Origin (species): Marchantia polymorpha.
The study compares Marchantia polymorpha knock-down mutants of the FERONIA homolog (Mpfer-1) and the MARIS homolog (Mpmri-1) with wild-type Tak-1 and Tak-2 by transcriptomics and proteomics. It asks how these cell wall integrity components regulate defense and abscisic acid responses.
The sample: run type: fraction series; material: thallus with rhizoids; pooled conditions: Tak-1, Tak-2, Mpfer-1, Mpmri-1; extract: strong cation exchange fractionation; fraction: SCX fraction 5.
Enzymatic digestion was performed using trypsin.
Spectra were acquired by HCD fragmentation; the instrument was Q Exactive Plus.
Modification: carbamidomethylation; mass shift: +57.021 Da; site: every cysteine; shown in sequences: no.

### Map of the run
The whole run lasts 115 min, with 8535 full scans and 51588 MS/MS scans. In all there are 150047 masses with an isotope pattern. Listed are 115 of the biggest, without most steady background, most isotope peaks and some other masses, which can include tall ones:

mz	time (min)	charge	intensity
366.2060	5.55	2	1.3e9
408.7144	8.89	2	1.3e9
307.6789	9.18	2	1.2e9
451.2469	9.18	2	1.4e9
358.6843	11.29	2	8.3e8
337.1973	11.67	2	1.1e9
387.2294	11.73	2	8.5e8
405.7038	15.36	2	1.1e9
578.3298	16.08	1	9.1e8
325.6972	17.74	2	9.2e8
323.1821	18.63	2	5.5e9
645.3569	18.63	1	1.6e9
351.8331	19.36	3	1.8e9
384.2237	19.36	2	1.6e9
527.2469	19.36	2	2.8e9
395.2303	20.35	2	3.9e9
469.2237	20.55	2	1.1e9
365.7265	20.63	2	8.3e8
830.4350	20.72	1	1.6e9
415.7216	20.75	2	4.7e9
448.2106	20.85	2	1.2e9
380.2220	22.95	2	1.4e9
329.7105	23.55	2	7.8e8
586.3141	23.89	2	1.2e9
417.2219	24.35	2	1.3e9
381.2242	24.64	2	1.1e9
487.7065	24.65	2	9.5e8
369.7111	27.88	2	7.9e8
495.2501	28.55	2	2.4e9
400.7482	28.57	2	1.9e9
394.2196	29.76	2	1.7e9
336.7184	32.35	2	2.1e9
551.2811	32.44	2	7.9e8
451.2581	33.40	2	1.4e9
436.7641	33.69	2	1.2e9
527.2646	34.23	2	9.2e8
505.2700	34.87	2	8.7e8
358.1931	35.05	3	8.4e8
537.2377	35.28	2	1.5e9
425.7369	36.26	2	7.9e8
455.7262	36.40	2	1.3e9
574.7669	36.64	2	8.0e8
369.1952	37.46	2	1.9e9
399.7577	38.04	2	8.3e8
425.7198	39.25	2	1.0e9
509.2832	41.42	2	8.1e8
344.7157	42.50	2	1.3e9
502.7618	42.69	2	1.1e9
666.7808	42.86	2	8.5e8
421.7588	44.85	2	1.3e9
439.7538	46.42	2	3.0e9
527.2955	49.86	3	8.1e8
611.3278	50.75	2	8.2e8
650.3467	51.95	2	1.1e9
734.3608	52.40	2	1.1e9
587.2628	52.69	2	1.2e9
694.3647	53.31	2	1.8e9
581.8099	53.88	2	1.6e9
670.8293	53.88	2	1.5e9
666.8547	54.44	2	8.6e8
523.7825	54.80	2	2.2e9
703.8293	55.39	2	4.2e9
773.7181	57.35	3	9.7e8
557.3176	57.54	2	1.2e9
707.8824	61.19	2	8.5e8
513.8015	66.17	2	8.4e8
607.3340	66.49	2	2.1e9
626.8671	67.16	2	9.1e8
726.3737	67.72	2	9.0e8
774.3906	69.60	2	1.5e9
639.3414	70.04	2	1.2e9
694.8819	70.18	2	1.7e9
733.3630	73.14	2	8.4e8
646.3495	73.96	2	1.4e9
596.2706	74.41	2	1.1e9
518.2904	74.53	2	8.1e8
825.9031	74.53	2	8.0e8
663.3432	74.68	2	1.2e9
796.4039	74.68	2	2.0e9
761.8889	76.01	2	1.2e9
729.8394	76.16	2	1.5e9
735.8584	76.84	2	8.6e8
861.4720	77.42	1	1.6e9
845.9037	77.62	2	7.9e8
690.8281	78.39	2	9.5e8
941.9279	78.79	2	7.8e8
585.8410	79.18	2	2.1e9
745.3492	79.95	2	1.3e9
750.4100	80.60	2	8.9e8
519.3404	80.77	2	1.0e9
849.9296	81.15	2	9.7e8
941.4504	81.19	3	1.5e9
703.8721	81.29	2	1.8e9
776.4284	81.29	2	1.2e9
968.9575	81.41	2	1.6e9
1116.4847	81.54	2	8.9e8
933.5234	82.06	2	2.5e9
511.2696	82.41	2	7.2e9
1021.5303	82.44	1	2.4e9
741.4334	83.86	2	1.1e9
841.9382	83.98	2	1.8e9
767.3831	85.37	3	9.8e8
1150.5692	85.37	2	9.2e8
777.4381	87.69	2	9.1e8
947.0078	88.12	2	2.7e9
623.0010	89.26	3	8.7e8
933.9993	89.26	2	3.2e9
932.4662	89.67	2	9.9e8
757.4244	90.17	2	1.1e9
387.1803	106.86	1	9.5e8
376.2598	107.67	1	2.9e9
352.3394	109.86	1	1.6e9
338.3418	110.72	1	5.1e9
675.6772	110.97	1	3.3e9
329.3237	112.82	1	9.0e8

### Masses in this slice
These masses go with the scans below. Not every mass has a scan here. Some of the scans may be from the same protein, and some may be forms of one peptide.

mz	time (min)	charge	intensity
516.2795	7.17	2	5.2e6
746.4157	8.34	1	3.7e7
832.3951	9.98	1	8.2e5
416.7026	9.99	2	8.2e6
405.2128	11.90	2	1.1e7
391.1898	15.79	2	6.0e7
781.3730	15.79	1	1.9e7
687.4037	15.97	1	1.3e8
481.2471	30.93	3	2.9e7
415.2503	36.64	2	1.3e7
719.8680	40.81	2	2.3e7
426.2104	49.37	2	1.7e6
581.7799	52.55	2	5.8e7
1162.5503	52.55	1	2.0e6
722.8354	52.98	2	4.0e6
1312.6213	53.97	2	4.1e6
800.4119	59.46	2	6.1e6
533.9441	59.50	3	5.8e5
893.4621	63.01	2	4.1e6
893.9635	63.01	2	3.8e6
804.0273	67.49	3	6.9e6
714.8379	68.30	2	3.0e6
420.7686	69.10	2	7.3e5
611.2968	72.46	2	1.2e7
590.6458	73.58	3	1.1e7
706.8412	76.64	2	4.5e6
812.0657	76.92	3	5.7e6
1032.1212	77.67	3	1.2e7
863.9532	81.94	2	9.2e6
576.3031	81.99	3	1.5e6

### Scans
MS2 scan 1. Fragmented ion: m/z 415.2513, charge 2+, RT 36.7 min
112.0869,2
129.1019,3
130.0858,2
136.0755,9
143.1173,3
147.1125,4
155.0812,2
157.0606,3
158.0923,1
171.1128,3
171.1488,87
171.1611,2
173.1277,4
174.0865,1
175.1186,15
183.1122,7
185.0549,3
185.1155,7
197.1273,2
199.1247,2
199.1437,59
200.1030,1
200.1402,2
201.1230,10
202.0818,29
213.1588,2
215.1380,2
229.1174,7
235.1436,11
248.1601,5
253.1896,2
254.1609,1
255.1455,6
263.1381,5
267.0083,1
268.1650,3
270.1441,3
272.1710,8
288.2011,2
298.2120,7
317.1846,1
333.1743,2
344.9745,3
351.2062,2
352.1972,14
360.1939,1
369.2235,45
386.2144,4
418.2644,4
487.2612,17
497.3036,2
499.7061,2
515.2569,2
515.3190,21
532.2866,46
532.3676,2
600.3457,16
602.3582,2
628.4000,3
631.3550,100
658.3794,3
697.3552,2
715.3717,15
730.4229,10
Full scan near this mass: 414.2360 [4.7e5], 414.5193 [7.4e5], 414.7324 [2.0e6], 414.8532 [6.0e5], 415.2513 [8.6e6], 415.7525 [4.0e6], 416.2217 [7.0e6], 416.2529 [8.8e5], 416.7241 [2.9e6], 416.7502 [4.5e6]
Ranking:
#1 VVVYPPR, probability 99%
Protein: glutamate synthase (NADH) (Mp_1g25420, A0AAF6AU64)
Matched peaks: 631.3550 = y5, 171.1488 = a2, 199.1437 = b2, 532.2866 = y4, 369.2235 = y3, 175.1186 = y1, 352.1972 = y3-NH3, 235.1436 = int. VY-CO, 730.4229 = y6, 136.0755 = Y immonium, 272.1710 = y2, 298.2120 = b3, 255.1455 = y2-NH3, 263.1381 = int. VY, 112.0869 = R-NH3 immonium, 515.2569 = y4-NH3, 158.0923 = y1-NH3, 254.1609 = y2-H2O, 360.1939 = int. VYP

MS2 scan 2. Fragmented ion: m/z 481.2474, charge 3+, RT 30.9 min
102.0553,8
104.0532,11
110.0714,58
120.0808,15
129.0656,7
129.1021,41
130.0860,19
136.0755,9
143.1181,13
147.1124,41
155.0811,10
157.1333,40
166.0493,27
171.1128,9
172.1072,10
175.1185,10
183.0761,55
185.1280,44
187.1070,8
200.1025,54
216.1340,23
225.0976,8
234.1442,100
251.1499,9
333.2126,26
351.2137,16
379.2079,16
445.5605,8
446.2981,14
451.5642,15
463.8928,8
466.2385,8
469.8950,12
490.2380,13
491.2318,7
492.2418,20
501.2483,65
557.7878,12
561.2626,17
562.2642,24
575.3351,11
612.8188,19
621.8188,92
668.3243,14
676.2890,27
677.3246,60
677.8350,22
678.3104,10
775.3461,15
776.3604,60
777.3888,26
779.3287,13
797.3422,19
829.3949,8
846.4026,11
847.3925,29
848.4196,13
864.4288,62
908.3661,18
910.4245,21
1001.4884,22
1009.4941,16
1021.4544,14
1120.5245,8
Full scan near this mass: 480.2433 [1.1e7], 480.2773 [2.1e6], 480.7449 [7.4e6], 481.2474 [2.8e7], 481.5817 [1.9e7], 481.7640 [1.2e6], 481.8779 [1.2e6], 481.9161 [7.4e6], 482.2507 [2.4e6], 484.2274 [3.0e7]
Ranking:
#1 AQGALHSSDELVSK, probability 99%
Protein: glutamate synthase (NADH) (Mp_1g25420, A0AAF6AU64)
Matched peaks: 234.1442 = y2, 621.8188 = y12(2+), 501.2483 = y9(2+), 864.4288 = y8, 110.0714 = H immonium, 183.0761 = b2-NH3, 200.1025 = b2, 185.1280 = int. AL, 129.1021 = y1-H2O, 147.1124 = y1, 157.1333 = int. AL-CO, 333.2126 = y3, 216.1340 = y2-H2O, 1001.4884 = y9, 492.2418 = y9-H2O(2+), 612.8188 = y12-H2O(2+), 130.0860 = y1-NH3, 379.2079 = int. GALH, 446.2981 = y4, 557.7878 = y10(2+), 575.3351 = y5, 172.1072 = a2, 251.1499 = int. LH, 187.1070 = int. VS, 102.0553 = E immonium, 225.0976 = int. HS, 129.0656 = int. GA

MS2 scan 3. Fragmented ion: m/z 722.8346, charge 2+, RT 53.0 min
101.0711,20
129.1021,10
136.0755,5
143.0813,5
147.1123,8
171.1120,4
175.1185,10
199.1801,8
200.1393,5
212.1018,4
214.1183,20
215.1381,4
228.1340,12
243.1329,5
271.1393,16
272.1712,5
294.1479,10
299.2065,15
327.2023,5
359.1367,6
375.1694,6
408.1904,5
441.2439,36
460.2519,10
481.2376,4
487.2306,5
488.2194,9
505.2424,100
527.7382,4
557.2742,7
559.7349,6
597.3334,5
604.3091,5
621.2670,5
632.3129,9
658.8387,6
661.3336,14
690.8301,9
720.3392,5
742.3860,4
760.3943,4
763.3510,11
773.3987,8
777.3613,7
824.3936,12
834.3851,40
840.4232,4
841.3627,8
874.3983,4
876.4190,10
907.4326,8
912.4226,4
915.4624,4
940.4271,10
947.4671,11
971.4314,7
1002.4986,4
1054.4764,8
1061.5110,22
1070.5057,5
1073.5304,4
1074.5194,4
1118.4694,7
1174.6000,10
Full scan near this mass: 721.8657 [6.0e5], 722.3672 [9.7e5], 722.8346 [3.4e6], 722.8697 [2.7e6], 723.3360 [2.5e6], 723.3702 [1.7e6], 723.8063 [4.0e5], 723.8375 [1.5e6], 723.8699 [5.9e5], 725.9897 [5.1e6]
Ranking:
#1 VGGLMM(+31.99)YGVPNM(+15.99)K, probability 60%
#2 VGGLM(+31.99)MYGVPNM(+15.99)K, probability 30%
Protein: glutamate synthase (NADH) (Mp_1g25420, A0AAF6AU64)
Matched peaks, taking the likeliest candidate: 505.2424 = y4, 441.2439 = y4-CH4SO, 214.1183 = b3, 299.2065 = a4, 661.3336 = y6, 824.3936 = y7, 228.1340 = int. GGL, 129.1021 = a2, 940.4271 = b9, 294.1479 = y2, 690.8301 = p-CH4SO(2+), 488.2194 = y4-NH3, 147.1123 = y1, 841.3627 = b8, 1118.4694 = y9, 359.1367 = int. PNM(+15.99), 559.7349 = y9(2+), 408.1904 = y3, 487.2306 = y4-H2O, 136.0755 = Y immonium, 597.3334 = y6-CH4SO, 327.2023 = b4, 604.3091 = y5, 621.2670 = b6, 760.3943 = y7-CH4SO, 527.7382 = y9-CH4SO(2+)

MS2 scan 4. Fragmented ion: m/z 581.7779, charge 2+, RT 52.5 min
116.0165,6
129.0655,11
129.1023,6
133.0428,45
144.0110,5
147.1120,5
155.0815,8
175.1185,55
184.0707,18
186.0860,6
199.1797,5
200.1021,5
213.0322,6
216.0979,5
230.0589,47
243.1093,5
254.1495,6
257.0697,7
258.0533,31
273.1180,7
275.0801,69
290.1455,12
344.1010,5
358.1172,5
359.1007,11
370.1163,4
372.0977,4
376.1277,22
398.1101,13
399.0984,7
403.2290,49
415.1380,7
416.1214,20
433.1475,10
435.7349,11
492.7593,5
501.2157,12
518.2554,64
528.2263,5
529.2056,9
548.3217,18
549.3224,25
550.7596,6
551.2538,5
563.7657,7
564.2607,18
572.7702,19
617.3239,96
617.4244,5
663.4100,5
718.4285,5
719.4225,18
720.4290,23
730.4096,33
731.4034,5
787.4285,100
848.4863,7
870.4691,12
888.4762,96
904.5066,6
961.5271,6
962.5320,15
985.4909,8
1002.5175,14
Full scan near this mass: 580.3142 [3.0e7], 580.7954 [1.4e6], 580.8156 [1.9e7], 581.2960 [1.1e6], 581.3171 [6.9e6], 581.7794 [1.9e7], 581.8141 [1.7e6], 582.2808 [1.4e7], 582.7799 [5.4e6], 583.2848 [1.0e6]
Ranking:
#1 CNTGLVDLDR, probability 99%
Protein: glutamate synthase (NADH) (Mp_1g25420, A0AAF6AU64)
Matched peaks: 787.4285 = y7, 888.4762 = y8, 617.3239 = y5, 275.0801 = b2, 518.2554 = y4, 175.1185 = y1, 403.2290 = y3, 133.0428 = a1, 730.4096 = y6, 258.0533 = b2-NH3, 376.1277 = b3, 416.1214 = b4-NH3, 572.7702 = p-H2O(2+), 1002.5175 = y9, 290.1455 = y2, 870.4691 = y8-H2O, 359.1007 = b3-NH3, 435.7349 = y8-H2O(2+), 433.1475 = b4, 529.2056 = b5-NH3, 985.4909 = y9-NH3, 273.1180 = y2-NH3, 415.1380 = b4-H2O, 257.0697 = b2-H2O, 358.1172 = b3-H2O, 528.2263 = b5-H2O, 492.7593 = y9-H2O(2+), 216.0979 = int. NT

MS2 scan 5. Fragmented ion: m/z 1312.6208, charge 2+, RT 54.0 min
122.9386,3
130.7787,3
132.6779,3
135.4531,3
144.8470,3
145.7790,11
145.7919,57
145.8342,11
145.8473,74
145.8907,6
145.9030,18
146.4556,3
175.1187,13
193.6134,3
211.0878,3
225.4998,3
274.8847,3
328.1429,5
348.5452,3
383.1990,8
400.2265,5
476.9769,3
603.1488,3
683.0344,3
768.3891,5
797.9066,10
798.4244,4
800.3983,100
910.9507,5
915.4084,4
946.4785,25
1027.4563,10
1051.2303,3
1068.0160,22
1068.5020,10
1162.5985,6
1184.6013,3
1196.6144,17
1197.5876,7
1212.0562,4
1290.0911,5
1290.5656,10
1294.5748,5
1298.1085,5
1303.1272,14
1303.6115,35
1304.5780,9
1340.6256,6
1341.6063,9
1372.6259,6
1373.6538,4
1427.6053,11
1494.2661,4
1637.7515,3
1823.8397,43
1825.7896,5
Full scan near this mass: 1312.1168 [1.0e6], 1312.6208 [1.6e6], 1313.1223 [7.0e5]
Ranking:
#1 SNTGEGGEAPERLEPLADGTQNPQR with an M+1 precursor, probability 90%
Protein: glutamate synthase (NADH) (Mp_1g25420, A0AAF6AU64)
Matched peaks: 800.3983 = y7, 1823.8397 = b18, 1303.6115 = p-NH3(2+), 946.4785 = y17(2+), 1068.0160 = y20(2+), 1196.6144 = y11, 1303.1272 = p-H2O(2+), 175.1187 = y1, 1427.6053 = b14, 797.9066 = y14(2+), 383.1990 = y3-NH3, 400.2265 = y3, 910.9507 = y16(2+), 915.4084 = y8, 1637.7515 = b16

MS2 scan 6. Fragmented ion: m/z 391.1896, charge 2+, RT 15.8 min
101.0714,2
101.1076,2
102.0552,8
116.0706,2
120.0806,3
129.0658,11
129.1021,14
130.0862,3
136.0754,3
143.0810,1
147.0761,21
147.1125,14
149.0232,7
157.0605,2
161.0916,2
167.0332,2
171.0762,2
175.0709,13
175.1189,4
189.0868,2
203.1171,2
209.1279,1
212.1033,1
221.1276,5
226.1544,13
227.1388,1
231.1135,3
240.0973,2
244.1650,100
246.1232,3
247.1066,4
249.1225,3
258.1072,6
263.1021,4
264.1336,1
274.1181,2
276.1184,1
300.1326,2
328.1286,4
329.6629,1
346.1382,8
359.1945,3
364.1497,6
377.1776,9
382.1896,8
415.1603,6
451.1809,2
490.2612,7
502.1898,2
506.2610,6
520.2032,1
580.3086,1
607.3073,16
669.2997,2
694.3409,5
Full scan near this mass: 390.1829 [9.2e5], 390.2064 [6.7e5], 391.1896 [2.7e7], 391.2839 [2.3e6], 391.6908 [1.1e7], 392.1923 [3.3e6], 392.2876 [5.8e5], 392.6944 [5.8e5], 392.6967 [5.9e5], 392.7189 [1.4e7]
Ranking:
#1 SSTFDPK, probability 99%
Protein: glutamate synthase (NADH) (Mp_1g25420, A0AAF6AU64)
Matched peaks: 244.1650 = y2, 147.0761 = a2, 607.3073 = y5, 147.1125 = y1, 129.1021 = y1-H2O, 226.1544 = y2-H2O, 175.0709 = b2, 346.1382 = int. TFD-H2O, 258.1072 = b3-H2O, 364.1497 = int. TFD, 506.2610 = y4, 221.1276 = int. TF-CO, 694.3409 = y6, 263.1021 = int. FD, 130.0862 = y1-NH3, 249.1225 = int. TF, 120.0806 = F immonium, 359.1945 = y3, 231.1135 = int. TF-H2O, 189.0868 = int. ST, 101.1076 = K immonium, 157.0605 = b2-H2O, 161.0916 = int. ST-CO, 171.0762 = int. ST-H2O, 451.1809 = int. STFD, 227.1388 = y2-NH3, 276.1184 = b3, 520.2032 = b5-H2O

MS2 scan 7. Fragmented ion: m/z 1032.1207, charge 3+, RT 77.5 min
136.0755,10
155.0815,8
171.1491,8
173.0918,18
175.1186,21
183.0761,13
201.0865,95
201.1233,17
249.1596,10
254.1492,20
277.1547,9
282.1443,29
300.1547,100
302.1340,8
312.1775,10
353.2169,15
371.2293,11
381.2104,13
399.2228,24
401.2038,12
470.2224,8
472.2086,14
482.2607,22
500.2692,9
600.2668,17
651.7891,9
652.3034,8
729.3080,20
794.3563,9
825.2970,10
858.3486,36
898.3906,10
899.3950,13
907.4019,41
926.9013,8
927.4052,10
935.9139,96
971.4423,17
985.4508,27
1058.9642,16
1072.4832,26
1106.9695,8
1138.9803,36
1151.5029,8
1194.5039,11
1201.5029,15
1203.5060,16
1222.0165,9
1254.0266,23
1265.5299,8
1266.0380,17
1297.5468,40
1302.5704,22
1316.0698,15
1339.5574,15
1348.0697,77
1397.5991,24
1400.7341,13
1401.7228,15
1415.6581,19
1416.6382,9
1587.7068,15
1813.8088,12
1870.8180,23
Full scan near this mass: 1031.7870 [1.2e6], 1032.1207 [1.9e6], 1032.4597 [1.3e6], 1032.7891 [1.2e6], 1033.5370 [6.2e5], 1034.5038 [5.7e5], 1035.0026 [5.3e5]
Ranking:
#1 EAVVTSTECM(+15.99)VGPEGDLTETIEEQCHR with an M+1 precursor, probability 99%
Protein: glutamate synthase (NADH) (Mp_1g25420, A0AAF6AU64)
Matched peaks: 300.1547 = b3, 935.9139 = y16(2+), 201.0865 = b2, 1348.0697 = y23(2+), 907.4019 = y15(2+), 1297.5468 = y22(2+), 1138.9803 = y19(2+), 858.3486 = y6, 282.1443 = b3-H2O, 985.4508 = y17(2+), 1072.4832 = y8, 399.2228 = b4, 1397.5991 = y24(2+), 1254.0266 = y21(2+), 1870.8180 = y16, 1302.5704 = y10, 482.2607 = b5-H2O, 175.1186 = y1, 254.1492 = int. VGP, 729.3080 = y5, 1415.6581 = y11, 173.0918 = a2, 971.4423 = y7, 201.1233 = int. VT, 600.2668 = y4, 1203.5060 = y20(2+), 1058.9642 = y18(2+), 1587.7068 = y13, 1316.0698 = y23-CH4SO(2+), 1339.5574 = y23-NH3(2+), 472.2086 = y3, 183.0761 = b2-H2O, 381.2104 = b4-H2O, 1813.8088 = y15, 1194.5039 = y20-H2O(2+), 371.2293 = a4, 927.4052 = y16-NH3(2+), 312.1775 = y2, 898.3906 = y15-H2O(2+), 651.7891 = y10(2+), 794.3563 = y13(2+), 500.2692 = b5, 155.0815 = int. GP, 926.9013 = y16-H2O(2+)

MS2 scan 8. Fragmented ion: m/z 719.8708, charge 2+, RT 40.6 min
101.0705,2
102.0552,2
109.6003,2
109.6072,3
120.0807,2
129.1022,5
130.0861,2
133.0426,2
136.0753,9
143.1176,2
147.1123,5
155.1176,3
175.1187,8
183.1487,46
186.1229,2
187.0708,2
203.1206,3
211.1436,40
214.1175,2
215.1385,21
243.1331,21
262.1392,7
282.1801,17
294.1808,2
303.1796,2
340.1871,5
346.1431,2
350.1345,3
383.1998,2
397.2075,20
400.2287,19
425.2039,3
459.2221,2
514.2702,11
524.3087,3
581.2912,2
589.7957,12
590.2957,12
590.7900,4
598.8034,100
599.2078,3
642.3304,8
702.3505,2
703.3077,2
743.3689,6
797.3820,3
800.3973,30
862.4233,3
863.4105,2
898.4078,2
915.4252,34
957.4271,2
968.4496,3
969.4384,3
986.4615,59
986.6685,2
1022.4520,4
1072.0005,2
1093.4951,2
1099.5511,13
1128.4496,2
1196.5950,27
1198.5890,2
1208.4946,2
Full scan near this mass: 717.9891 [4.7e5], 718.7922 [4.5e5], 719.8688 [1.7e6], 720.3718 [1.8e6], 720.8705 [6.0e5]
Ranking:
#1 LEPLADGTQNPQR, probability 99%
Protein: glutamate synthase (NADH) (Mp_1g25420, A0AAF6AU64)
Matched peaks: 598.8034 = y11(2+), 986.4615 = y9, 183.1487 = int. PL-CO, 211.1436 = int. PL, 915.4252 = y8, 800.3973 = y7, 1196.5950 = y11, 243.1331 = b2, 215.1385 = a2, 397.2075 = int. PLAD, 400.2287 = y3, 282.1801 = int. PLA, 1099.5511 = y10, 590.2957 = y11-NH3(2+), 589.7957 = y11-H2O(2+), 514.2702 = y4, 642.3304 = y5, 175.1187 = y1, 743.3689 = y6, 340.1871 = b3, 968.4496 = y9-H2O, 524.3087 = b5, 969.4384 = y9-NH3, 102.0552 = E immonium, 187.0708 = int. AD, 383.1998 = y3-NH3, 303.1796 = y2, 101.0705 = Q immonium, 898.4078 = y8-NH3

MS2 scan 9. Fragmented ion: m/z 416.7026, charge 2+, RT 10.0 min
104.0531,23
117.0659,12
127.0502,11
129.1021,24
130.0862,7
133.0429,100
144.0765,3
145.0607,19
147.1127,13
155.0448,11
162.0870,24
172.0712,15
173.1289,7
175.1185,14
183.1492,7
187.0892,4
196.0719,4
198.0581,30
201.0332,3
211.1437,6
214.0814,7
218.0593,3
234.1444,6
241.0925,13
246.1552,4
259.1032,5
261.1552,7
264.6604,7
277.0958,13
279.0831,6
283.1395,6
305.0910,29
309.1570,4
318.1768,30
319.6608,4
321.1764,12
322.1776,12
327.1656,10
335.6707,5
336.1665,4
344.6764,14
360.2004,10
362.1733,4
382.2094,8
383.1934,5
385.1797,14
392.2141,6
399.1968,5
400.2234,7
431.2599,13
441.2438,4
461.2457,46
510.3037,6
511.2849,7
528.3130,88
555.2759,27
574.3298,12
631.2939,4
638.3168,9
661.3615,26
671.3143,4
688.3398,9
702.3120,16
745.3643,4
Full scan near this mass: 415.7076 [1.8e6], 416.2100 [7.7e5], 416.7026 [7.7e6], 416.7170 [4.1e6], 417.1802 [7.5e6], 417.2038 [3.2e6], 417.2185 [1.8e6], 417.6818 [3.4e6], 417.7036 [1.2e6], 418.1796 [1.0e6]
Ranking:
#1 SGCPLGNK, probability 99%
Protein: glutamate synthase (NADH) (Mp_1g25420, A0AAF6AU64)
Matched peaks: 133.0429 = C(cam) immonium, 528.3130 = y5, 318.1768 = y3, 305.0910 = b3, 129.1021 = y1-H2O, 145.0607 = b2, 344.6764 = y6(2+), 277.0958 = a3, 431.2599 = y4, 147.1127 = y1, 117.0659 = a2, 127.0502 = b2-H2O, 688.3398 = y6, 382.2094 = int. PLGN, 264.6604 = y5(2+), 130.0862 = y1-NH3, 261.1552 = y2, 511.2849 = y5-NH3, 745.3643 = y7, 671.3143 = y6-NH3
Probably mixed in: GNSLTNAR, 2+, precursor 416.72. Ions: 172.0712 = b2, 175.1185 = y1, 246.1552 = y2, 259.1032 = b3, 360.2004 = y3, 461.2457 = y4, 574.3298 = y5, 661.3615 = y6

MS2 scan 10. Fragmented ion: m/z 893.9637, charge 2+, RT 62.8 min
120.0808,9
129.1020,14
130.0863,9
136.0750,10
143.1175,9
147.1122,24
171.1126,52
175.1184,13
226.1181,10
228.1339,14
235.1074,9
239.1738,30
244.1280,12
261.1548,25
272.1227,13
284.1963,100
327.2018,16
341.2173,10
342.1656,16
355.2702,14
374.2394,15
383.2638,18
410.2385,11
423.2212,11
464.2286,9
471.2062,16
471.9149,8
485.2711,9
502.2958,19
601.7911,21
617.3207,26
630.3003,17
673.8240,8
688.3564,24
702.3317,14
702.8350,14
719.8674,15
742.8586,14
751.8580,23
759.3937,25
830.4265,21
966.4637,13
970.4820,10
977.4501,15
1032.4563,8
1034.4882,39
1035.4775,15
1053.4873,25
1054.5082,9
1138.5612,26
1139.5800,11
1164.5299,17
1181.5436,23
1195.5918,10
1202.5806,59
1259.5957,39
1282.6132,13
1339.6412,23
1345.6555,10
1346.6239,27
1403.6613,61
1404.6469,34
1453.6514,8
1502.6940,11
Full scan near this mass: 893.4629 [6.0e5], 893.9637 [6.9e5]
Ranking:
#1 VAIVGSGPAGM(+15.99)AAADQLNK with an M+1 precursor, probability 99%
Protein: glutamate synthase (NADH) (Mp_1g25420, A0AAF6AU64)
Matched peaks: 284.1963 = b3, 1403.6613 = y15, 1202.5806 = y12, 171.1126 = b2, 1259.5957 = y13, 1034.4882 = y10, 1346.6239 = y14, 617.3207 = y5, 759.3937 = y7, 261.1548 = y2, 688.3564 = y6, 147.1122 = y1, 751.8580 = y16(2+), 601.7911 = y12(2+), 830.4265 = y8, 502.2958 = y4, 383.2638 = b4, 630.3003 = y13(2+), 719.8674 = y16-CH4SO(2+), 374.2394 = y3, 977.4501 = y9, 129.1020 = y1-H2O, 355.2702 = a4, 742.8586 = y16-H2O(2+), 702.8350 = y15(2+) isotope, 702.3317 = y15(2+), 228.1339 = int. LN, 244.1280 = y2-NH3, 1502.6940 = y16, 341.2173 = int. AIVG, 226.1181 = int. GPA, 143.1175 = a2, 130.0863 = y1-NH3, 485.2711 = y4-NH3, 673.8240 = y14(2+)

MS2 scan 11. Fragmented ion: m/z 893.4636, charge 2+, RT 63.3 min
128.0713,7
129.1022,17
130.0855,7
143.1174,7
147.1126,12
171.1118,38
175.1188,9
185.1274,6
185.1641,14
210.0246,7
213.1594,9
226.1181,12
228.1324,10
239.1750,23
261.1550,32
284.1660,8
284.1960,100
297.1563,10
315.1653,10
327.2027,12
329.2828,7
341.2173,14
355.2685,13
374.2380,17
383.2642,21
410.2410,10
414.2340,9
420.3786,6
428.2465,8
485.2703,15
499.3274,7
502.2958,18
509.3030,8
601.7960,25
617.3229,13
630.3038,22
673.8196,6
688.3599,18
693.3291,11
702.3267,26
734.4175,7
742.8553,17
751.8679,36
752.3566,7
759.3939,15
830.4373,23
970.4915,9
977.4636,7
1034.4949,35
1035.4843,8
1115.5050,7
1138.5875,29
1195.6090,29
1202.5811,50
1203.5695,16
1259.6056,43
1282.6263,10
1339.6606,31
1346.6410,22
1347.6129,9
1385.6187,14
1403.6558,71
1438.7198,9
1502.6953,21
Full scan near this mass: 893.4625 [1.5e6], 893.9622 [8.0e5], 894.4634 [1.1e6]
Ranking:
#1 VAIVGSGPAGM(+15.99)AAADQLNK, probability 99%
Protein: glutamate synthase (NADH) (Mp_1g25420, A0AAF6AU64)
Matched peaks: 284.1960 = b3, 1403.6558 = y15, 1202.5811 = y12, 1259.6056 = y13, 171.1118 = b2, 751.8679 = y16(2+), 1034.4949 = y10, 261.1550 = y2, 1339.6606 = y15-CH4SO, 1138.5875 = y12-CH4SO, 1195.6090 = y13-CH4SO, 702.3267 = y15(2+), 601.7960 = y12(2+), 830.4373 = y8, 1346.6410 = y14, 630.3038 = y13(2+), 383.2642 = b4, 688.3599 = y6, 502.2958 = y4, 129.1022 = y1-H2O, 374.2380 = y3, 742.8553 = y16-H2O(2+), 759.3939 = y7, 485.2703 = y4-NH3, 185.1641 = int. IV-CO, 341.2173 = int. AIVG, 355.2685 = a4, 617.3229 = y5, 226.1181 = int. GPA, 147.1126 = y1, 693.3291 = y15-H2O(2+), 1282.6263 = y14-CH4SO, 228.1324 = int. LN, 213.1594 = int. IV, 970.4915 = y10-CH4SO, 1438.7198 = y16-CH4SO, 509.3030 = b6-H2O, 143.1174 = a2, 130.0855 = y1-NH3, 734.4175 = b9-H2O, 977.4636 = y9, 673.8196 = y14(2+), 185.1274 = int. AI

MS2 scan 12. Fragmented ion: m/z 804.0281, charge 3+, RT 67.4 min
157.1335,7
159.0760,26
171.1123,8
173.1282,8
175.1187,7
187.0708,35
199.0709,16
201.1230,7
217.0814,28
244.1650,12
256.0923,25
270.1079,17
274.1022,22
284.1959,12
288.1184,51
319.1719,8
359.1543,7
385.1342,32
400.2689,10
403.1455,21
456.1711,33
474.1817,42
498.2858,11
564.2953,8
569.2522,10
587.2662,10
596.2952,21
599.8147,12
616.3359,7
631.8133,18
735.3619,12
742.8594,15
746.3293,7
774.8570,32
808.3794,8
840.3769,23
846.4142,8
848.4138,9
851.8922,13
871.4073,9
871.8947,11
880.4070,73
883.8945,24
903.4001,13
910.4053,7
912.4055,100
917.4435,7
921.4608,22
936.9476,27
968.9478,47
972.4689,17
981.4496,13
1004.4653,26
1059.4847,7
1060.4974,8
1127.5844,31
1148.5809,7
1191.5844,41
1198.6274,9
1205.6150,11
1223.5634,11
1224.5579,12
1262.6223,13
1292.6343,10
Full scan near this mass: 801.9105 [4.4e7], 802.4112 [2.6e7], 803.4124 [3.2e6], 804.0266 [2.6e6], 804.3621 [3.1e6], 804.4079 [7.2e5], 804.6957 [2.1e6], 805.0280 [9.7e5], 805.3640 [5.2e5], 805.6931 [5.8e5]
Ranking:
#1 DASEALGSMGNDAPLAM(+15.99)M(+15.99)SERPK, probability 99%
Protein: glutamate synthase (NADH) (Mp_1g25420, A0AAF6AU64)
Matched peaks: 912.4055 = y17(2+), 880.4070 = y17-CH4SO(2+), 288.1184 = int. ASE, 968.9478 = y18(2+), 474.1817 = b5, 1191.5844 = y10, 187.0708 = b2, 456.1711 = b5-H2O, 774.8570 = y14(2+), 385.1342 = b4-H2O, 1127.5844 = y10-CH4SO, 217.0814 = int. SE, 936.9476 = y18-CH4SO(2+), 1004.4653 = y19(2+), 159.0760 = a2, 256.0923 = b3-H2O, 883.8945 = y16(2+), 840.3769 = y15(2+), 274.1022 = b3, 403.1455 = b4, 596.2952 = y10(2+), 631.8133 = y11(2+), 972.4689 = y19-CH4SO(2+), 270.1079 = int. ASE-H2O, 199.0709 = int. SE-H2O, 742.8594 = y14-CH4SO(2+), 903.4001 = y17-H2O(2+), 1262.6223 = y11, 981.4496 = y8, 851.8922 = y16-CH4SO(2+), 244.1650 = y2, 599.8147 = y11-CH4SO(2+), 587.2662 = b6, 569.2522 = b6-H2O, 400.2689 = y3, 1198.6274 = y11-CH4SO, 846.4142 = y7-CH4SO, 564.2953 = y10-CH4SO(2+), 808.3794 = y15-CH4SO(2+), 171.1123 = int. LG, 616.3359 = y5, 910.4053 = y7, 359.1543 = int. ASEA, 917.4435 = y8-CH4SO

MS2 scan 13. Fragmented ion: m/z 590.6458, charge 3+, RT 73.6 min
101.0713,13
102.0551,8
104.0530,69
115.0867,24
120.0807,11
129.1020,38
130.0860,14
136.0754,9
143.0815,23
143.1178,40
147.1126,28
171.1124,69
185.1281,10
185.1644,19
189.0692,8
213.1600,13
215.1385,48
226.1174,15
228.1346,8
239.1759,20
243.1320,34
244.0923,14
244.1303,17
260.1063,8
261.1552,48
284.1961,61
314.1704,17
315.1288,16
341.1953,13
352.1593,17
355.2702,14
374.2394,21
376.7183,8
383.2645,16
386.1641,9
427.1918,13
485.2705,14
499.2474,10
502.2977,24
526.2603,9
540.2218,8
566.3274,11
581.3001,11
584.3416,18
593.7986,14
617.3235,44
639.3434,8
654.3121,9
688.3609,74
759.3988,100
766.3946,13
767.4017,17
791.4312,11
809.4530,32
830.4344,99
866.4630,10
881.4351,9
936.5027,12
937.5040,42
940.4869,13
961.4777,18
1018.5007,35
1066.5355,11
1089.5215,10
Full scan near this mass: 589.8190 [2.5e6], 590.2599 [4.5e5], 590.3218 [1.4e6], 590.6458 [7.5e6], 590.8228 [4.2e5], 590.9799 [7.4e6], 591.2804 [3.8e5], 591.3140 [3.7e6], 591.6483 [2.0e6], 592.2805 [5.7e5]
Against scan 11, the neutral mass is about 16.00 Da lighter. Recurring here: that scan's y1, y2, y3, y4, y5, y6, y7 and y8. Moved by the same mass, divided by the ion's charge: that scan's y9 to 961.4777, y10 to 1018.5007, y12(2+) to 593.7986.
Ranking:
#1 VAIVGSGPAGMAAADQLNK, probability 99%
Protein: glutamate synthase (NADH) (Mp_1g25420, A0AAF6AU64)
Matched peaks: 759.3988 = y7, 830.4344 = y8, 688.3609 = y6, 171.1124 = b2, 104.0530 = M immonium, 284.1961 = b3, 261.1552 = y2, 617.3235 = y5, 143.1178 = a2, 129.1020 = y1-H2O, 1018.5007 = y10, 809.4530 = b10, 147.1126 = y1, 502.2977 = y4, 115.0867 = int. AA-CO, 143.0815 = int. AA, 374.2394 = y3, 185.1644 = int. IV-CO, 584.3416 = b7, 961.4777 = y9, 244.1303 = y2-NH3, 383.2645 = b4, 315.1288 = int. ADQ, 226.1174 = int. GPA, 130.0860 = y1-NH3, 244.0923 = int. DQ, 355.2702 = a4, 485.2705 = y4-NH3, 593.7986 = y12(2+), 213.1600 = int. IV, 101.0713 = Q immonium, 940.4869 = b11, 566.3274 = b7-H2O, 185.1281 = int. AI, 386.1641 = int. AADQ, 189.0692 = int. GM, 228.1346 = int. LN, 260.1063 = int. AGM

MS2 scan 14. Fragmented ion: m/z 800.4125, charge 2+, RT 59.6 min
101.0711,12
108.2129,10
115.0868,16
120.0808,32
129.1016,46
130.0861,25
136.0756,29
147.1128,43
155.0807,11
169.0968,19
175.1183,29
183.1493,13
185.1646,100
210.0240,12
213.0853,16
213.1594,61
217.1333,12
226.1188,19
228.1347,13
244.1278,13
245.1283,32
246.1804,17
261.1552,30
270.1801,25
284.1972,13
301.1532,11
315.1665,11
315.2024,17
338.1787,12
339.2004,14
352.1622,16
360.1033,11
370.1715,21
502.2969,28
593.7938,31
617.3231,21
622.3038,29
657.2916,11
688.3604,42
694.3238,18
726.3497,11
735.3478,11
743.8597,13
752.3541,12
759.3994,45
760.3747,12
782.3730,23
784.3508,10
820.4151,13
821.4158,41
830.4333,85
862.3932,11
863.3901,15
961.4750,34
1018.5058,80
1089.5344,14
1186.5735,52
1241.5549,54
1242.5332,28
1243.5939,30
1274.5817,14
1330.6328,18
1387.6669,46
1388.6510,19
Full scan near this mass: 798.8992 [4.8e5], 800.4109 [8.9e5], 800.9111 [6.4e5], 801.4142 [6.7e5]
Against scan 13, this peptide measures about 170.11 Da lighter. Recurring here: that scan's y4, y5, y6, y7, y8, y9, y10 and y12(2+). Shifted by that mass: that scan's b4 to 213.1594 (b2 here).
Ranking:
#1 IVGSGPAGMAAADQLNK, probability 99%
Protein: glutamate synthase (NADH) (Mp_1g25420, A0AAF6AU64)
Matched peaks: 185.1646 = a2, 830.4333 = y8, 1018.5058 = y10, 213.1594 = b2, 1186.5735 = y12, 129.1016 = y1-H2O, 1387.6669 = y15, 759.3994 = y7, 147.1128 = y1, 688.3604 = y6, 961.4750 = y9, 593.7938 = y12(2+), 1243.5939 = y13, 261.1552 = y2, 622.3038 = y13(2+), 502.2969 = y4, 270.1801 = b3, 130.0861 = y1-NH3, 617.3231 = y5, 169.0968 = int. PA, 226.1188 = int. GPA, 1330.6328 = y14, 694.3238 = y15(2+), 1089.5344 = y11, 339.2004 = b4-H2O, 228.1347 = int. LN, 743.8597 = y16(2+), 244.1278 = y2-NH3, 101.0711 = Q immonium, 735.3478 = y16-NH3(2+), 155.0807 = int. GP

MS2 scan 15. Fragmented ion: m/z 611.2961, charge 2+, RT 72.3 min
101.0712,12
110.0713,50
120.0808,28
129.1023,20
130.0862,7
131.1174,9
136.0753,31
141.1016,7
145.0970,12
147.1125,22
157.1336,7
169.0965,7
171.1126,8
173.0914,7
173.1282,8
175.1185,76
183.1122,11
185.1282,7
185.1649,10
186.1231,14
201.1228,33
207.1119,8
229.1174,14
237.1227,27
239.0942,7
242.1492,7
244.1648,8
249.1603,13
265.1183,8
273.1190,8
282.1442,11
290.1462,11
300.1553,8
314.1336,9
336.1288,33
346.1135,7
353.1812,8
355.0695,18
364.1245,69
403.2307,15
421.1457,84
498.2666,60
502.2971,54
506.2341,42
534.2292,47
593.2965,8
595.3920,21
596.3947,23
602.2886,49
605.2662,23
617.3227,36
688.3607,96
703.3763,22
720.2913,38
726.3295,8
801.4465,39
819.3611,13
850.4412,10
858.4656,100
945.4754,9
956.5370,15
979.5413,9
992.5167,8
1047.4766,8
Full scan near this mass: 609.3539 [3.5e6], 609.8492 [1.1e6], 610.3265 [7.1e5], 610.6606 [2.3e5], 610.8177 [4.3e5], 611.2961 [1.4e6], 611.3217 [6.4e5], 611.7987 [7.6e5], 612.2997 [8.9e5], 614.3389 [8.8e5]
Ranking:
#1 (-17.03)-QDHGLADVLDR, probability 99%
Protein: glutamate synthase (NADH) (Mp_1g25420, A0AAF6AU64)
Matched peaks: 858.4656 = y8, 688.3607 = y6, 421.1457 = b4, 175.1185 = y1, 364.1245 = b3, 498.2666 = y9(2+), 502.2971 = y4, 110.0713 = H immonium, 602.2886 = p-H2O(2+), 534.2292 = b5, 506.2341 = a5, 801.4465 = y7, 720.2913 = b7, 617.3227 = y5, 336.1288 = a3, 201.1228 = int. LD-CO, 605.2662 = b6, 403.2307 = y3, 229.1174 = int. LD, 819.3611 = b8, 101.0712 = Q immonium, 290.1462 = y2, 1047.4766 = b10, 171.1126 = int. GL, 300.1553 = int. LAD, 273.1190 = y2-NH3, 346.1135 = b3-H2O, 185.1282 = int. LA, 157.1336 = int. LA-CO, 242.1492 = int. GLA

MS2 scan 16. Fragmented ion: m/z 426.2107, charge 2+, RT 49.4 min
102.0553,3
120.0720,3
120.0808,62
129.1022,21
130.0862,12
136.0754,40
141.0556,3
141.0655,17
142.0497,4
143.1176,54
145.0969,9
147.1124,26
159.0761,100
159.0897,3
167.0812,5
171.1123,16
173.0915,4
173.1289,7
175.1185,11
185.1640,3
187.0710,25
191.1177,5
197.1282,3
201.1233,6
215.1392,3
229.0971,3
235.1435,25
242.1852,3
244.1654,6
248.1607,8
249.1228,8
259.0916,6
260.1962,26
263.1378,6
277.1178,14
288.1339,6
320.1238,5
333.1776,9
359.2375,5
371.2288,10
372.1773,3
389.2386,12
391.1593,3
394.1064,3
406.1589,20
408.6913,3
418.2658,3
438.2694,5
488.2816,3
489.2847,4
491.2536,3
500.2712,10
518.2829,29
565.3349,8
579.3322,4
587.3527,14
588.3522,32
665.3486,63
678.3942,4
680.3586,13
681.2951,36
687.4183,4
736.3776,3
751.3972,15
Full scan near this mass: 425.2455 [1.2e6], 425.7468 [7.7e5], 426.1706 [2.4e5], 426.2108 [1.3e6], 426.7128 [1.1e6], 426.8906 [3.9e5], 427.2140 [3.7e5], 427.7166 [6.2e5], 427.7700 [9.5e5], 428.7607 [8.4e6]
Ranking:
#1 DAFEELK, probability 99%
Protein: glutamate synthase (NADH) (Mp_1g25420, A0AAF6AU64)
Matched peaks: 159.0761 = a2, 665.3486 = y5, 120.0808 = F immonium, 518.2829 = y4, 260.1962 = y2, 147.1124 = y1, 187.0710 = b2, 129.1022 = y1-H2O, 406.1589 = int. FEE, 277.1178 = int. FE, 389.2386 = y3, 130.0862 = y1-NH3, 500.2712 = y4-H2O, 371.2288 = y3-H2O, 333.1776 = y5(2+), 249.1228 = int. FE-CO, 259.0916 = int. EE, 102.0553 = E immonium, 372.1773 = int. EEL, 242.1852 = y2-H2O
Probably mixed in: VADFGLTK, 2+, precursor 425.74. Ions: 171.1123 = b2, 248.1607 = y2, 418.2658 = y4, 565.3349 = y5, 680.3586 = y6, 751.3972 = y7

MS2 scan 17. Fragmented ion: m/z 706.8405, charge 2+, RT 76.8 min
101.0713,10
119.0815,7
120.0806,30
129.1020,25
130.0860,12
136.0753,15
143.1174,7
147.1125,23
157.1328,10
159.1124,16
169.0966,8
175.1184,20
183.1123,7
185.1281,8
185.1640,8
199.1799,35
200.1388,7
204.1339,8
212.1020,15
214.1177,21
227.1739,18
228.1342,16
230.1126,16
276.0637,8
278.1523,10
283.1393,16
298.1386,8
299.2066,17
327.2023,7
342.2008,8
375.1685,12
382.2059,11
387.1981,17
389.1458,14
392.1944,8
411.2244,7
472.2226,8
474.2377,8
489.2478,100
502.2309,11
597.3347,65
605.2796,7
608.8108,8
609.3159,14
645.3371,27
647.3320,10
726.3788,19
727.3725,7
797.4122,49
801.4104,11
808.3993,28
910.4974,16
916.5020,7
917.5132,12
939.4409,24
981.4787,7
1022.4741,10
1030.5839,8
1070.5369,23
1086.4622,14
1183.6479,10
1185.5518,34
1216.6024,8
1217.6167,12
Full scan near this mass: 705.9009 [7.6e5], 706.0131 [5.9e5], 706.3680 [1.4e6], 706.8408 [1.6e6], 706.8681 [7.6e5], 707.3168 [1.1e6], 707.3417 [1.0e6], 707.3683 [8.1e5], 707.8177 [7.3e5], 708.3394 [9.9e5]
Ranking:
#1 VGGLM(+15.99)MYGVPNMK, probability 99%
Protein: glutamate synthase (NADH) (Mp_1g25420, A0AAF6AU64)
Matched peaks: 489.2478 = y4, 808.3993 = y7, 645.3371 = y6, 129.1020 = a2, 939.4409 = y8, 147.1125 = y1, 214.1177 = b3, 299.2066 = a4, 228.1342 = int. GGL, 136.0753 = Y immonium, 130.0860 = y1-NH3, 375.1685 = y3-NH3, 1022.4741 = y9-CH4SO, 278.1523 = y2, 474.2377 = b5, 392.1944 = y3, 472.2226 = y4-NH3, 327.2023 = b4, 605.2796 = b6

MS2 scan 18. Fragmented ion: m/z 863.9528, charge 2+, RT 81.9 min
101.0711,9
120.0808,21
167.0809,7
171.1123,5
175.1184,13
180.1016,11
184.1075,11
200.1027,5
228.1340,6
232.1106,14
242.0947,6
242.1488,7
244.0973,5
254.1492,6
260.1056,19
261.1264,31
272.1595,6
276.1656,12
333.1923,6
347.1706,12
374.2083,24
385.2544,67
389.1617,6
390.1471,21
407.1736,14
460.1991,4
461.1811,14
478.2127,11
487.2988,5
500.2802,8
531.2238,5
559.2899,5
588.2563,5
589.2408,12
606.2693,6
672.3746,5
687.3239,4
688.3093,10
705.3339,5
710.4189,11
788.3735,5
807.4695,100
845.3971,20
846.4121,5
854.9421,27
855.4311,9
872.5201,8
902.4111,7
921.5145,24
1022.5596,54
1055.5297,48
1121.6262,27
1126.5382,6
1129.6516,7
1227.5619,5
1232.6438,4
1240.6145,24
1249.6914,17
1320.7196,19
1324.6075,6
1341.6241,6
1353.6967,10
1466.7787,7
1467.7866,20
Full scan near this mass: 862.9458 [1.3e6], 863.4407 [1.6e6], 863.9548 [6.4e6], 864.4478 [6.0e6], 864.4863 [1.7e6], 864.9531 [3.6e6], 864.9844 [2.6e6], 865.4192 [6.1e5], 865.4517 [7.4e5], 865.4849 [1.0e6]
Ranking:
#1 QMFAQVTNPPIDPIR, probability 99%
Protein: glutamate synthase (NADH) (Mp_1g25420, A0AAF6AU64)
Matched peaks: 807.4695 = y7, 385.2544 = y3, 1022.5596 = y9, 854.9421 = p-H2O(2+), 1121.6262 = y10, 921.5145 = y8, 390.1471 = b3-NH3, 120.0808 = F immonium, 1467.7866 = y13, 260.1056 = b2, 1320.7196 = y12, 1249.6914 = y11, 232.1106 = a2, 407.1736 = b3, 461.1811 = b4-NH3, 175.1184 = y1, 589.2408 = b5-NH3, 347.1706 = int. FAQ, 478.2127 = b4, 710.4189 = y6, 688.3093 = b6-NH3, 101.0711 = a1, 855.4311 = p-NH3(2+), 500.2802 = y4, 902.4111 = b8-H2O, 242.0947 = b2-H2O, 606.2693 = b5, 389.1617 = b3-H2O, 228.1340 = int. QV, 588.2563 = b5-H2O, 788.3735 = b7-H2O, 200.1027 = int. AQ, 705.3339 = b6, 460.1991 = b4-H2O, 687.3239 = b6-H2O

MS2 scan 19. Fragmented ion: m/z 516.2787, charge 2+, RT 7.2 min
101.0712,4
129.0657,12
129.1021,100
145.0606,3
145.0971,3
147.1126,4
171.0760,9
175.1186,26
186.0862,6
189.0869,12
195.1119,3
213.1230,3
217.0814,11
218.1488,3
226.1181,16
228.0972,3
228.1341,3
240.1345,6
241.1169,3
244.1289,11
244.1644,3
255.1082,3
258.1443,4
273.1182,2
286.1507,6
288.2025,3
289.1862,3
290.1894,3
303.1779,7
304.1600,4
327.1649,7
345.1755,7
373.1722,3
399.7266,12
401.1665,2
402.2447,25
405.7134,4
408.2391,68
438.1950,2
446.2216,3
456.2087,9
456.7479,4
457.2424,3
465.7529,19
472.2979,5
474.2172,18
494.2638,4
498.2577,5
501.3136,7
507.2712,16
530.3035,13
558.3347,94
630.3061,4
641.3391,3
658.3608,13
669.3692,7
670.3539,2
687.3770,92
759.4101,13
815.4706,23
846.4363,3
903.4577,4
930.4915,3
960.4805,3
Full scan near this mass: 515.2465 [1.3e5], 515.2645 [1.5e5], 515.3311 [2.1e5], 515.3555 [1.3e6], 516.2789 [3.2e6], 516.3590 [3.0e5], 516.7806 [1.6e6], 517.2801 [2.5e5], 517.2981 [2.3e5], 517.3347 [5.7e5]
Ranking:
#1 TDKEGVVQR, probability 99%
Protein: glutamate synthase (NADH) (Mp_1g25420, A0AAF6AU64)
Matched peaks: 558.3347 = y5, 687.3770 = y6, 408.2391 = y7(2+), 175.1186 = y1, 402.2447 = y3, 815.4706 = y7, 465.7529 = y8(2+), 474.2172 = b4, 507.2712 = p-H2O(2+), 189.0869 = a2, 399.7266 = y7-NH3(2+), 244.1289 = int. DK, 217.0814 = b2, 456.2087 = b4-H2O, 501.3136 = y4, 327.1649 = b3-H2O, 345.1755 = b3, 303.1779 = y2, 669.3692 = y6-H2O, 286.1507 = y2-NH3, 240.1345 = int. KE-H2O, 456.7479 = y8-H2O(2+), 258.1443 = int. KE, 630.3061 = b6, 101.0712 = Q immonium, 457.2424 = y8-NH3(2+), 373.1722 = int. DKE, 930.4915 = y8, 228.1341 = int. VQ, 446.2216 = a4, 670.3539 = y6-NH3
Probably mixed in: AGGSTQQNIR, 2+, precursor 516.26. Ions: 129.0657 = b2, 186.0862 = b3, 273.1182 = b4, 288.2025 = y2, 530.3035 = y4, 658.3608 = y5, 759.4101 = y6, 846.4363 = y7, 903.4577 = y8, 960.4805 = y9

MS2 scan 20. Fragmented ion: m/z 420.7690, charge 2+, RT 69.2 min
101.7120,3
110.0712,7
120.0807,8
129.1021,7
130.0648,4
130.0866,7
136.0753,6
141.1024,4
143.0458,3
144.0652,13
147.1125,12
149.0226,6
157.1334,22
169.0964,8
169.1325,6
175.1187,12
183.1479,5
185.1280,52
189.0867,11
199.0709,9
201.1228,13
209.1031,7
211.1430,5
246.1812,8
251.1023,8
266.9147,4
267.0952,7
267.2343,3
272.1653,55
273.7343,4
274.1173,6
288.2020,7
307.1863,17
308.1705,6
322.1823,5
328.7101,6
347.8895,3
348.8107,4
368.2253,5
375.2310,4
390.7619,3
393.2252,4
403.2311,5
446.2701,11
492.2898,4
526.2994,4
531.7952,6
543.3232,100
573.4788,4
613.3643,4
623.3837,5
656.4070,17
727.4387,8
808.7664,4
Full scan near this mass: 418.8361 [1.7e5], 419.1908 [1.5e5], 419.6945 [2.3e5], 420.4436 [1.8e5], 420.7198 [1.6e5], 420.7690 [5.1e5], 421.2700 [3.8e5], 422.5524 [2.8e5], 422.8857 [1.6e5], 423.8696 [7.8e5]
Ranking:
#1 LALPALSR, probability 99%
Protein: glutamate synthase (NADH) (Mp_1g25420, A0AAF6AU64)
Matched peaks: 543.3232 = y5, 272.1653 = y5(2+), 185.1280 = b2, 157.1334 = a2, 656.4070 = y6, 201.1228 = int. LS, 175.1187 = y1, 446.2701 = y4, 169.0964 = int. PA, 727.4387 = y7, 328.7101 = y6(2+), 211.1430 = int. LP, 183.1479 = int. LP-CO, 141.1024 = int. PA-CO, 526.2994 = y5-NH3, 375.2310 = y3

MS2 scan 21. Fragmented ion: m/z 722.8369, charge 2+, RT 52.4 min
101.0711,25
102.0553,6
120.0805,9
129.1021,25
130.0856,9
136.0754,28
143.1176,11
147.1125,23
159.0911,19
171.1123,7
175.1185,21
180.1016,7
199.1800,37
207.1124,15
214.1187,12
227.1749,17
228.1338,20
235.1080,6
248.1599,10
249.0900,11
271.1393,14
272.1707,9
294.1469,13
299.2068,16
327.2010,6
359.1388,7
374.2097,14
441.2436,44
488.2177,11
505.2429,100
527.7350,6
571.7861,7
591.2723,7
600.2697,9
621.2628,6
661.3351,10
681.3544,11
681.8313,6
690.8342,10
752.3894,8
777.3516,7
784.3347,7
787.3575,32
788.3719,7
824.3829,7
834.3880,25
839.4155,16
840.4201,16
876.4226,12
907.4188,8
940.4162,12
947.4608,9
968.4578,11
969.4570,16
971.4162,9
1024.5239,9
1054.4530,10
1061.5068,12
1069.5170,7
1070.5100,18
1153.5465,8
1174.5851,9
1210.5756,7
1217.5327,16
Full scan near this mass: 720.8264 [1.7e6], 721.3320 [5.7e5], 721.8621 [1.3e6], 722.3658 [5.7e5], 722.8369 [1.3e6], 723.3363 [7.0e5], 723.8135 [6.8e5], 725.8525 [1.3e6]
Compared with scan 17, the neutral mass is about 31.99 Da heavier. Shared peaks include scan 17's b3, b4 and y1.
Ranking:
#1 VGGLMM(+31.99)YGVPNM(+15.99)K, probability 55%
#2 VGGLM(+31.99)MYGVPNM(+15.99)K, probability 30%
Protein: glutamate synthase (NADH) (Mp_1g25420, A0AAF6AU64)
Matched peaks, taking the likeliest candidate: 505.2429 = y4, 441.2436 = y4-CH4SO, 136.0754 = Y immonium, 129.1021 = a2, 147.1125 = y1, 228.1338 = int. GGL, 299.2068 = a4, 294.1469 = y2, 940.4162 = b9, 214.1187 = b3, 488.2177 = y4-NH3, 661.3351 = y6, 690.8342 = p-CH4SO(2+), 130.0856 = y1-NH3, 359.1388 = int. PNM(+15.99), 824.3829 = y7, 784.3347 = b7, 327.2010 = b4, 621.2628 = b6

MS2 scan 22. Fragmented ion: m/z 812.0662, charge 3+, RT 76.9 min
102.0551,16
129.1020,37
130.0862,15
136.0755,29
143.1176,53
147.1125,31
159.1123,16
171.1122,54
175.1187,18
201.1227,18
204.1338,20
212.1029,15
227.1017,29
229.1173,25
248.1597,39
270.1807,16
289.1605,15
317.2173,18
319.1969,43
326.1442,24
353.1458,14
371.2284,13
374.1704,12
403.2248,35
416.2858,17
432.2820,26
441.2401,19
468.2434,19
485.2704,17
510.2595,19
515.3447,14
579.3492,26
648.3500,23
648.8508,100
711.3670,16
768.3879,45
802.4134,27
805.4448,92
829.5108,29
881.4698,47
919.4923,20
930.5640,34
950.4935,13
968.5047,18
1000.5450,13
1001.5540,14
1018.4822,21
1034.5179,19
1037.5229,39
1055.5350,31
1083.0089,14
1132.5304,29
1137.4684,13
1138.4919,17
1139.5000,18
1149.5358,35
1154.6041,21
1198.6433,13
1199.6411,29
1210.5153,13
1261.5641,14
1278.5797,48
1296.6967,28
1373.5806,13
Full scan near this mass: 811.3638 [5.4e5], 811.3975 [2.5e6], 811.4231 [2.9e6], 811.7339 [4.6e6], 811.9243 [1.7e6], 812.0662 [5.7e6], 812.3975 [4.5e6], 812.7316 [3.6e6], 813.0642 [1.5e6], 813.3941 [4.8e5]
Ranking:
#1 AVVEGVGDHGCEYMTGGTVVVLGK, probability 90%
Protein: glutamate synthase (NADH) (Mp_1g25420, A0AAF6AU64)
Matched peaks: 171.1122 = b2, 143.1176 = a2, 129.1020 = y1-H2O, 930.5640 = y10, 147.1125 = y1, 1132.5304 = y22(2+), 136.0755 = Y immonium, 829.5108 = y9, 1018.4822 = y20(2+), 204.1338 = y2, 317.2173 = y3, 416.2858 = y4, 270.1807 = b3, 159.1123 = y3(2+), 102.0551 = E immonium, 130.0862 = y1-NH3, 1083.0089 = y21(2+), 1373.5806 = b13, 1210.5153 = b12

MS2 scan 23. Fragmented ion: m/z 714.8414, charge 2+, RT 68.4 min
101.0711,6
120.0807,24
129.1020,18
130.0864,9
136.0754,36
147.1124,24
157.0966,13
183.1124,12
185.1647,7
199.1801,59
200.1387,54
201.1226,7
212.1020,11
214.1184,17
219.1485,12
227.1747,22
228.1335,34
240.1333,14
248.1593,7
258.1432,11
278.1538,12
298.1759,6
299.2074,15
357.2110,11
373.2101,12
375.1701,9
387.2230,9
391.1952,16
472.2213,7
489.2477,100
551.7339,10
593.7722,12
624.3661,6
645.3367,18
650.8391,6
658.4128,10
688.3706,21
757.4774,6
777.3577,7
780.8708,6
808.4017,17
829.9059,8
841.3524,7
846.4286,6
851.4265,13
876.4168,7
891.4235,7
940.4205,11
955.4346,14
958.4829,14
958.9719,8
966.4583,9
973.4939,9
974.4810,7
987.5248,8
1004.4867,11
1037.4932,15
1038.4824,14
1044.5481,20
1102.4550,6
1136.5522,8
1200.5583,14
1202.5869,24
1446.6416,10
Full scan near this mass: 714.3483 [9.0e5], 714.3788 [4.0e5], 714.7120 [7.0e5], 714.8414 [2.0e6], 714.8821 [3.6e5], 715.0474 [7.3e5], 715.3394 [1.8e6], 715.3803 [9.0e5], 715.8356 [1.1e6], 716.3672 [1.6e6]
Against scan 17, this peptide measures about 16.00 Da heavier. The peaks in common include scan 17's b3, y1, y2, y4, y6 and y7. Shifted by that mass: that scan's y8 to 955.4346.
Ranking:
#1 VGGLM(+15.99)M(+15.99)YGVPNMK, probability 99%
Protein: glutamate synthase (NADH) (Mp_1g25420, A0AAF6AU64)
Matched peaks: 489.2477 = y4, 136.0754 = Y immonium, 228.1335 = int. GGL, 147.1124 = y1, 645.3367 = y6, 129.1020 = a2, 808.4017 = y7, 214.1184 = b3, 1037.4932 = b10, 955.4346 = y8, 157.0966 = b2, 278.1538 = y2, 940.4205 = b9, 551.7339 = y9(2+), 375.1701 = y3-NH3, 130.0864 = y1-NH3, 472.2213 = y4-NH3, 777.3577 = b8-CH4SO, 841.3524 = b8, 1102.4550 = y9

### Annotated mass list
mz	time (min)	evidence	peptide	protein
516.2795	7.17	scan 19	TDKEGVVQR	glutamate synthase (NADH) (A0AAF6AU64)
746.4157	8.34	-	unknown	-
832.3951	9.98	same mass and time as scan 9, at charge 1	SGCPLGNK	glutamate synthase (NADH) (A0AAF6AU64)
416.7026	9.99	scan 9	SGCPLGNK	glutamate synthase (NADH) (A0AAF6AU64)
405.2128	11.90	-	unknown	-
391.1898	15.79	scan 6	SSTFDPK	glutamate synthase (NADH) (A0AAF6AU64)
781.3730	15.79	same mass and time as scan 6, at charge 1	SSTFDPK	glutamate synthase (NADH) (A0AAF6AU64)
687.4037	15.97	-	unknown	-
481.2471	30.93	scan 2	AQGALHSSDELVSK	glutamate synthase (NADH) (A0AAF6AU64)
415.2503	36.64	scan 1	VVVYPPR	glutamate synthase (NADH) (A0AAF6AU64)
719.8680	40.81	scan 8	LEPLADGTQNPQR	glutamate synthase (NADH) (A0AAF6AU64)
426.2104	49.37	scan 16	DAFEELK	glutamate synthase (NADH) (A0AAF6AU64)
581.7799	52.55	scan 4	CNTGLVDLDR	glutamate synthase (NADH) (A0AAF6AU64)
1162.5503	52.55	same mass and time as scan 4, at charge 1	CNTGLVDLDR	glutamate synthase (NADH) (A0AAF6AU64)
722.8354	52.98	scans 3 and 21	VGGLMM(+31.99)YGVPNM(+15.99)K (site uncertain)	glutamate synthase (NADH) (A0AAF6AU64)
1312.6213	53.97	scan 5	SNTGEGGEAPERLEPLADGTQNPQR with an M+1 precursor	glutamate synthase (NADH) (A0AAF6AU64)
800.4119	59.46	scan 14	IVGSGPAGMAAADQLNK	glutamate synthase (NADH) (A0AAF6AU64)
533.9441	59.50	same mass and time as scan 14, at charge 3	IVGSGPAGMAAADQLNK	glutamate synthase (NADH) (A0AAF6AU64)
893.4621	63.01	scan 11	VAIVGSGPAGM(+15.99)AAADQLNK	glutamate synthase (NADH) (A0AAF6AU64)
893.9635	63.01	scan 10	VAIVGSGPAGM(+15.99)AAADQLNK with an M+1 precursor	glutamate synthase (NADH) (A0AAF6AU64)
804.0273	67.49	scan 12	DASEALGSMGNDAPLAM(+15.99)M(+15.99)SERPK	glutamate synthase (NADH) (A0AAF6AU64)
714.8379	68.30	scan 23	VGGLM(+15.99)M(+15.99)YGVPNMK	glutamate synthase (NADH) (A0AAF6AU64)
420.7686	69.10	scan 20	LALPALSR	glutamate synthase (NADH) (A0AAF6AU64)
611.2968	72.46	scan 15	(-17.03)-QDHGLADVLDR	glutamate synthase (NADH) (A0AAF6AU64)
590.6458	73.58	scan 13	VAIVGSGPAGMAAADQLNK	glutamate synthase (NADH) (A0AAF6AU64)
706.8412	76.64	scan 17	VGGLM(+15.99)MYGVPNMK	glutamate synthase (NADH) (A0AAF6AU64)
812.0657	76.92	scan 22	AVVEGVGDHGCEYMTGGTVVVLGK	glutamate synthase (NADH) (A0AAF6AU64)
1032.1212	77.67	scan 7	EAVVTSTECM(+15.99)VGPEGDLTETIEEQCHR with an M+1 precursor	glutamate synthase (NADH) (A0AAF6AU64)
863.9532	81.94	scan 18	QMFAQVTNPPIDPIR	glutamate synthase (NADH) (A0AAF6AU64)
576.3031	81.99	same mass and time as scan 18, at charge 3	QMFAQVTNPPIDPIR	glutamate synthase (NADH) (A0AAF6AU64)

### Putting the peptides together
- Scans 1, 2, 3, 4, 5, 6, 7, 8, 9, 10, 11, 12, 13, 14, 15, 16, 17, 18, 19, 20, 21, 22 and 23: 18 peptides of glutamate synthase (NADH) (Mp_1g25420, A0AAF6AU64). These scans cover residues 638-660, 668-709, 857-870, 1067-1091, 1395-1405, 1410-1417, 1497-1510, 1547-1570, 1597-1606, 1681-1687, 1801-1808, 1891-1909 and 1923-1944 of its 2331 residues.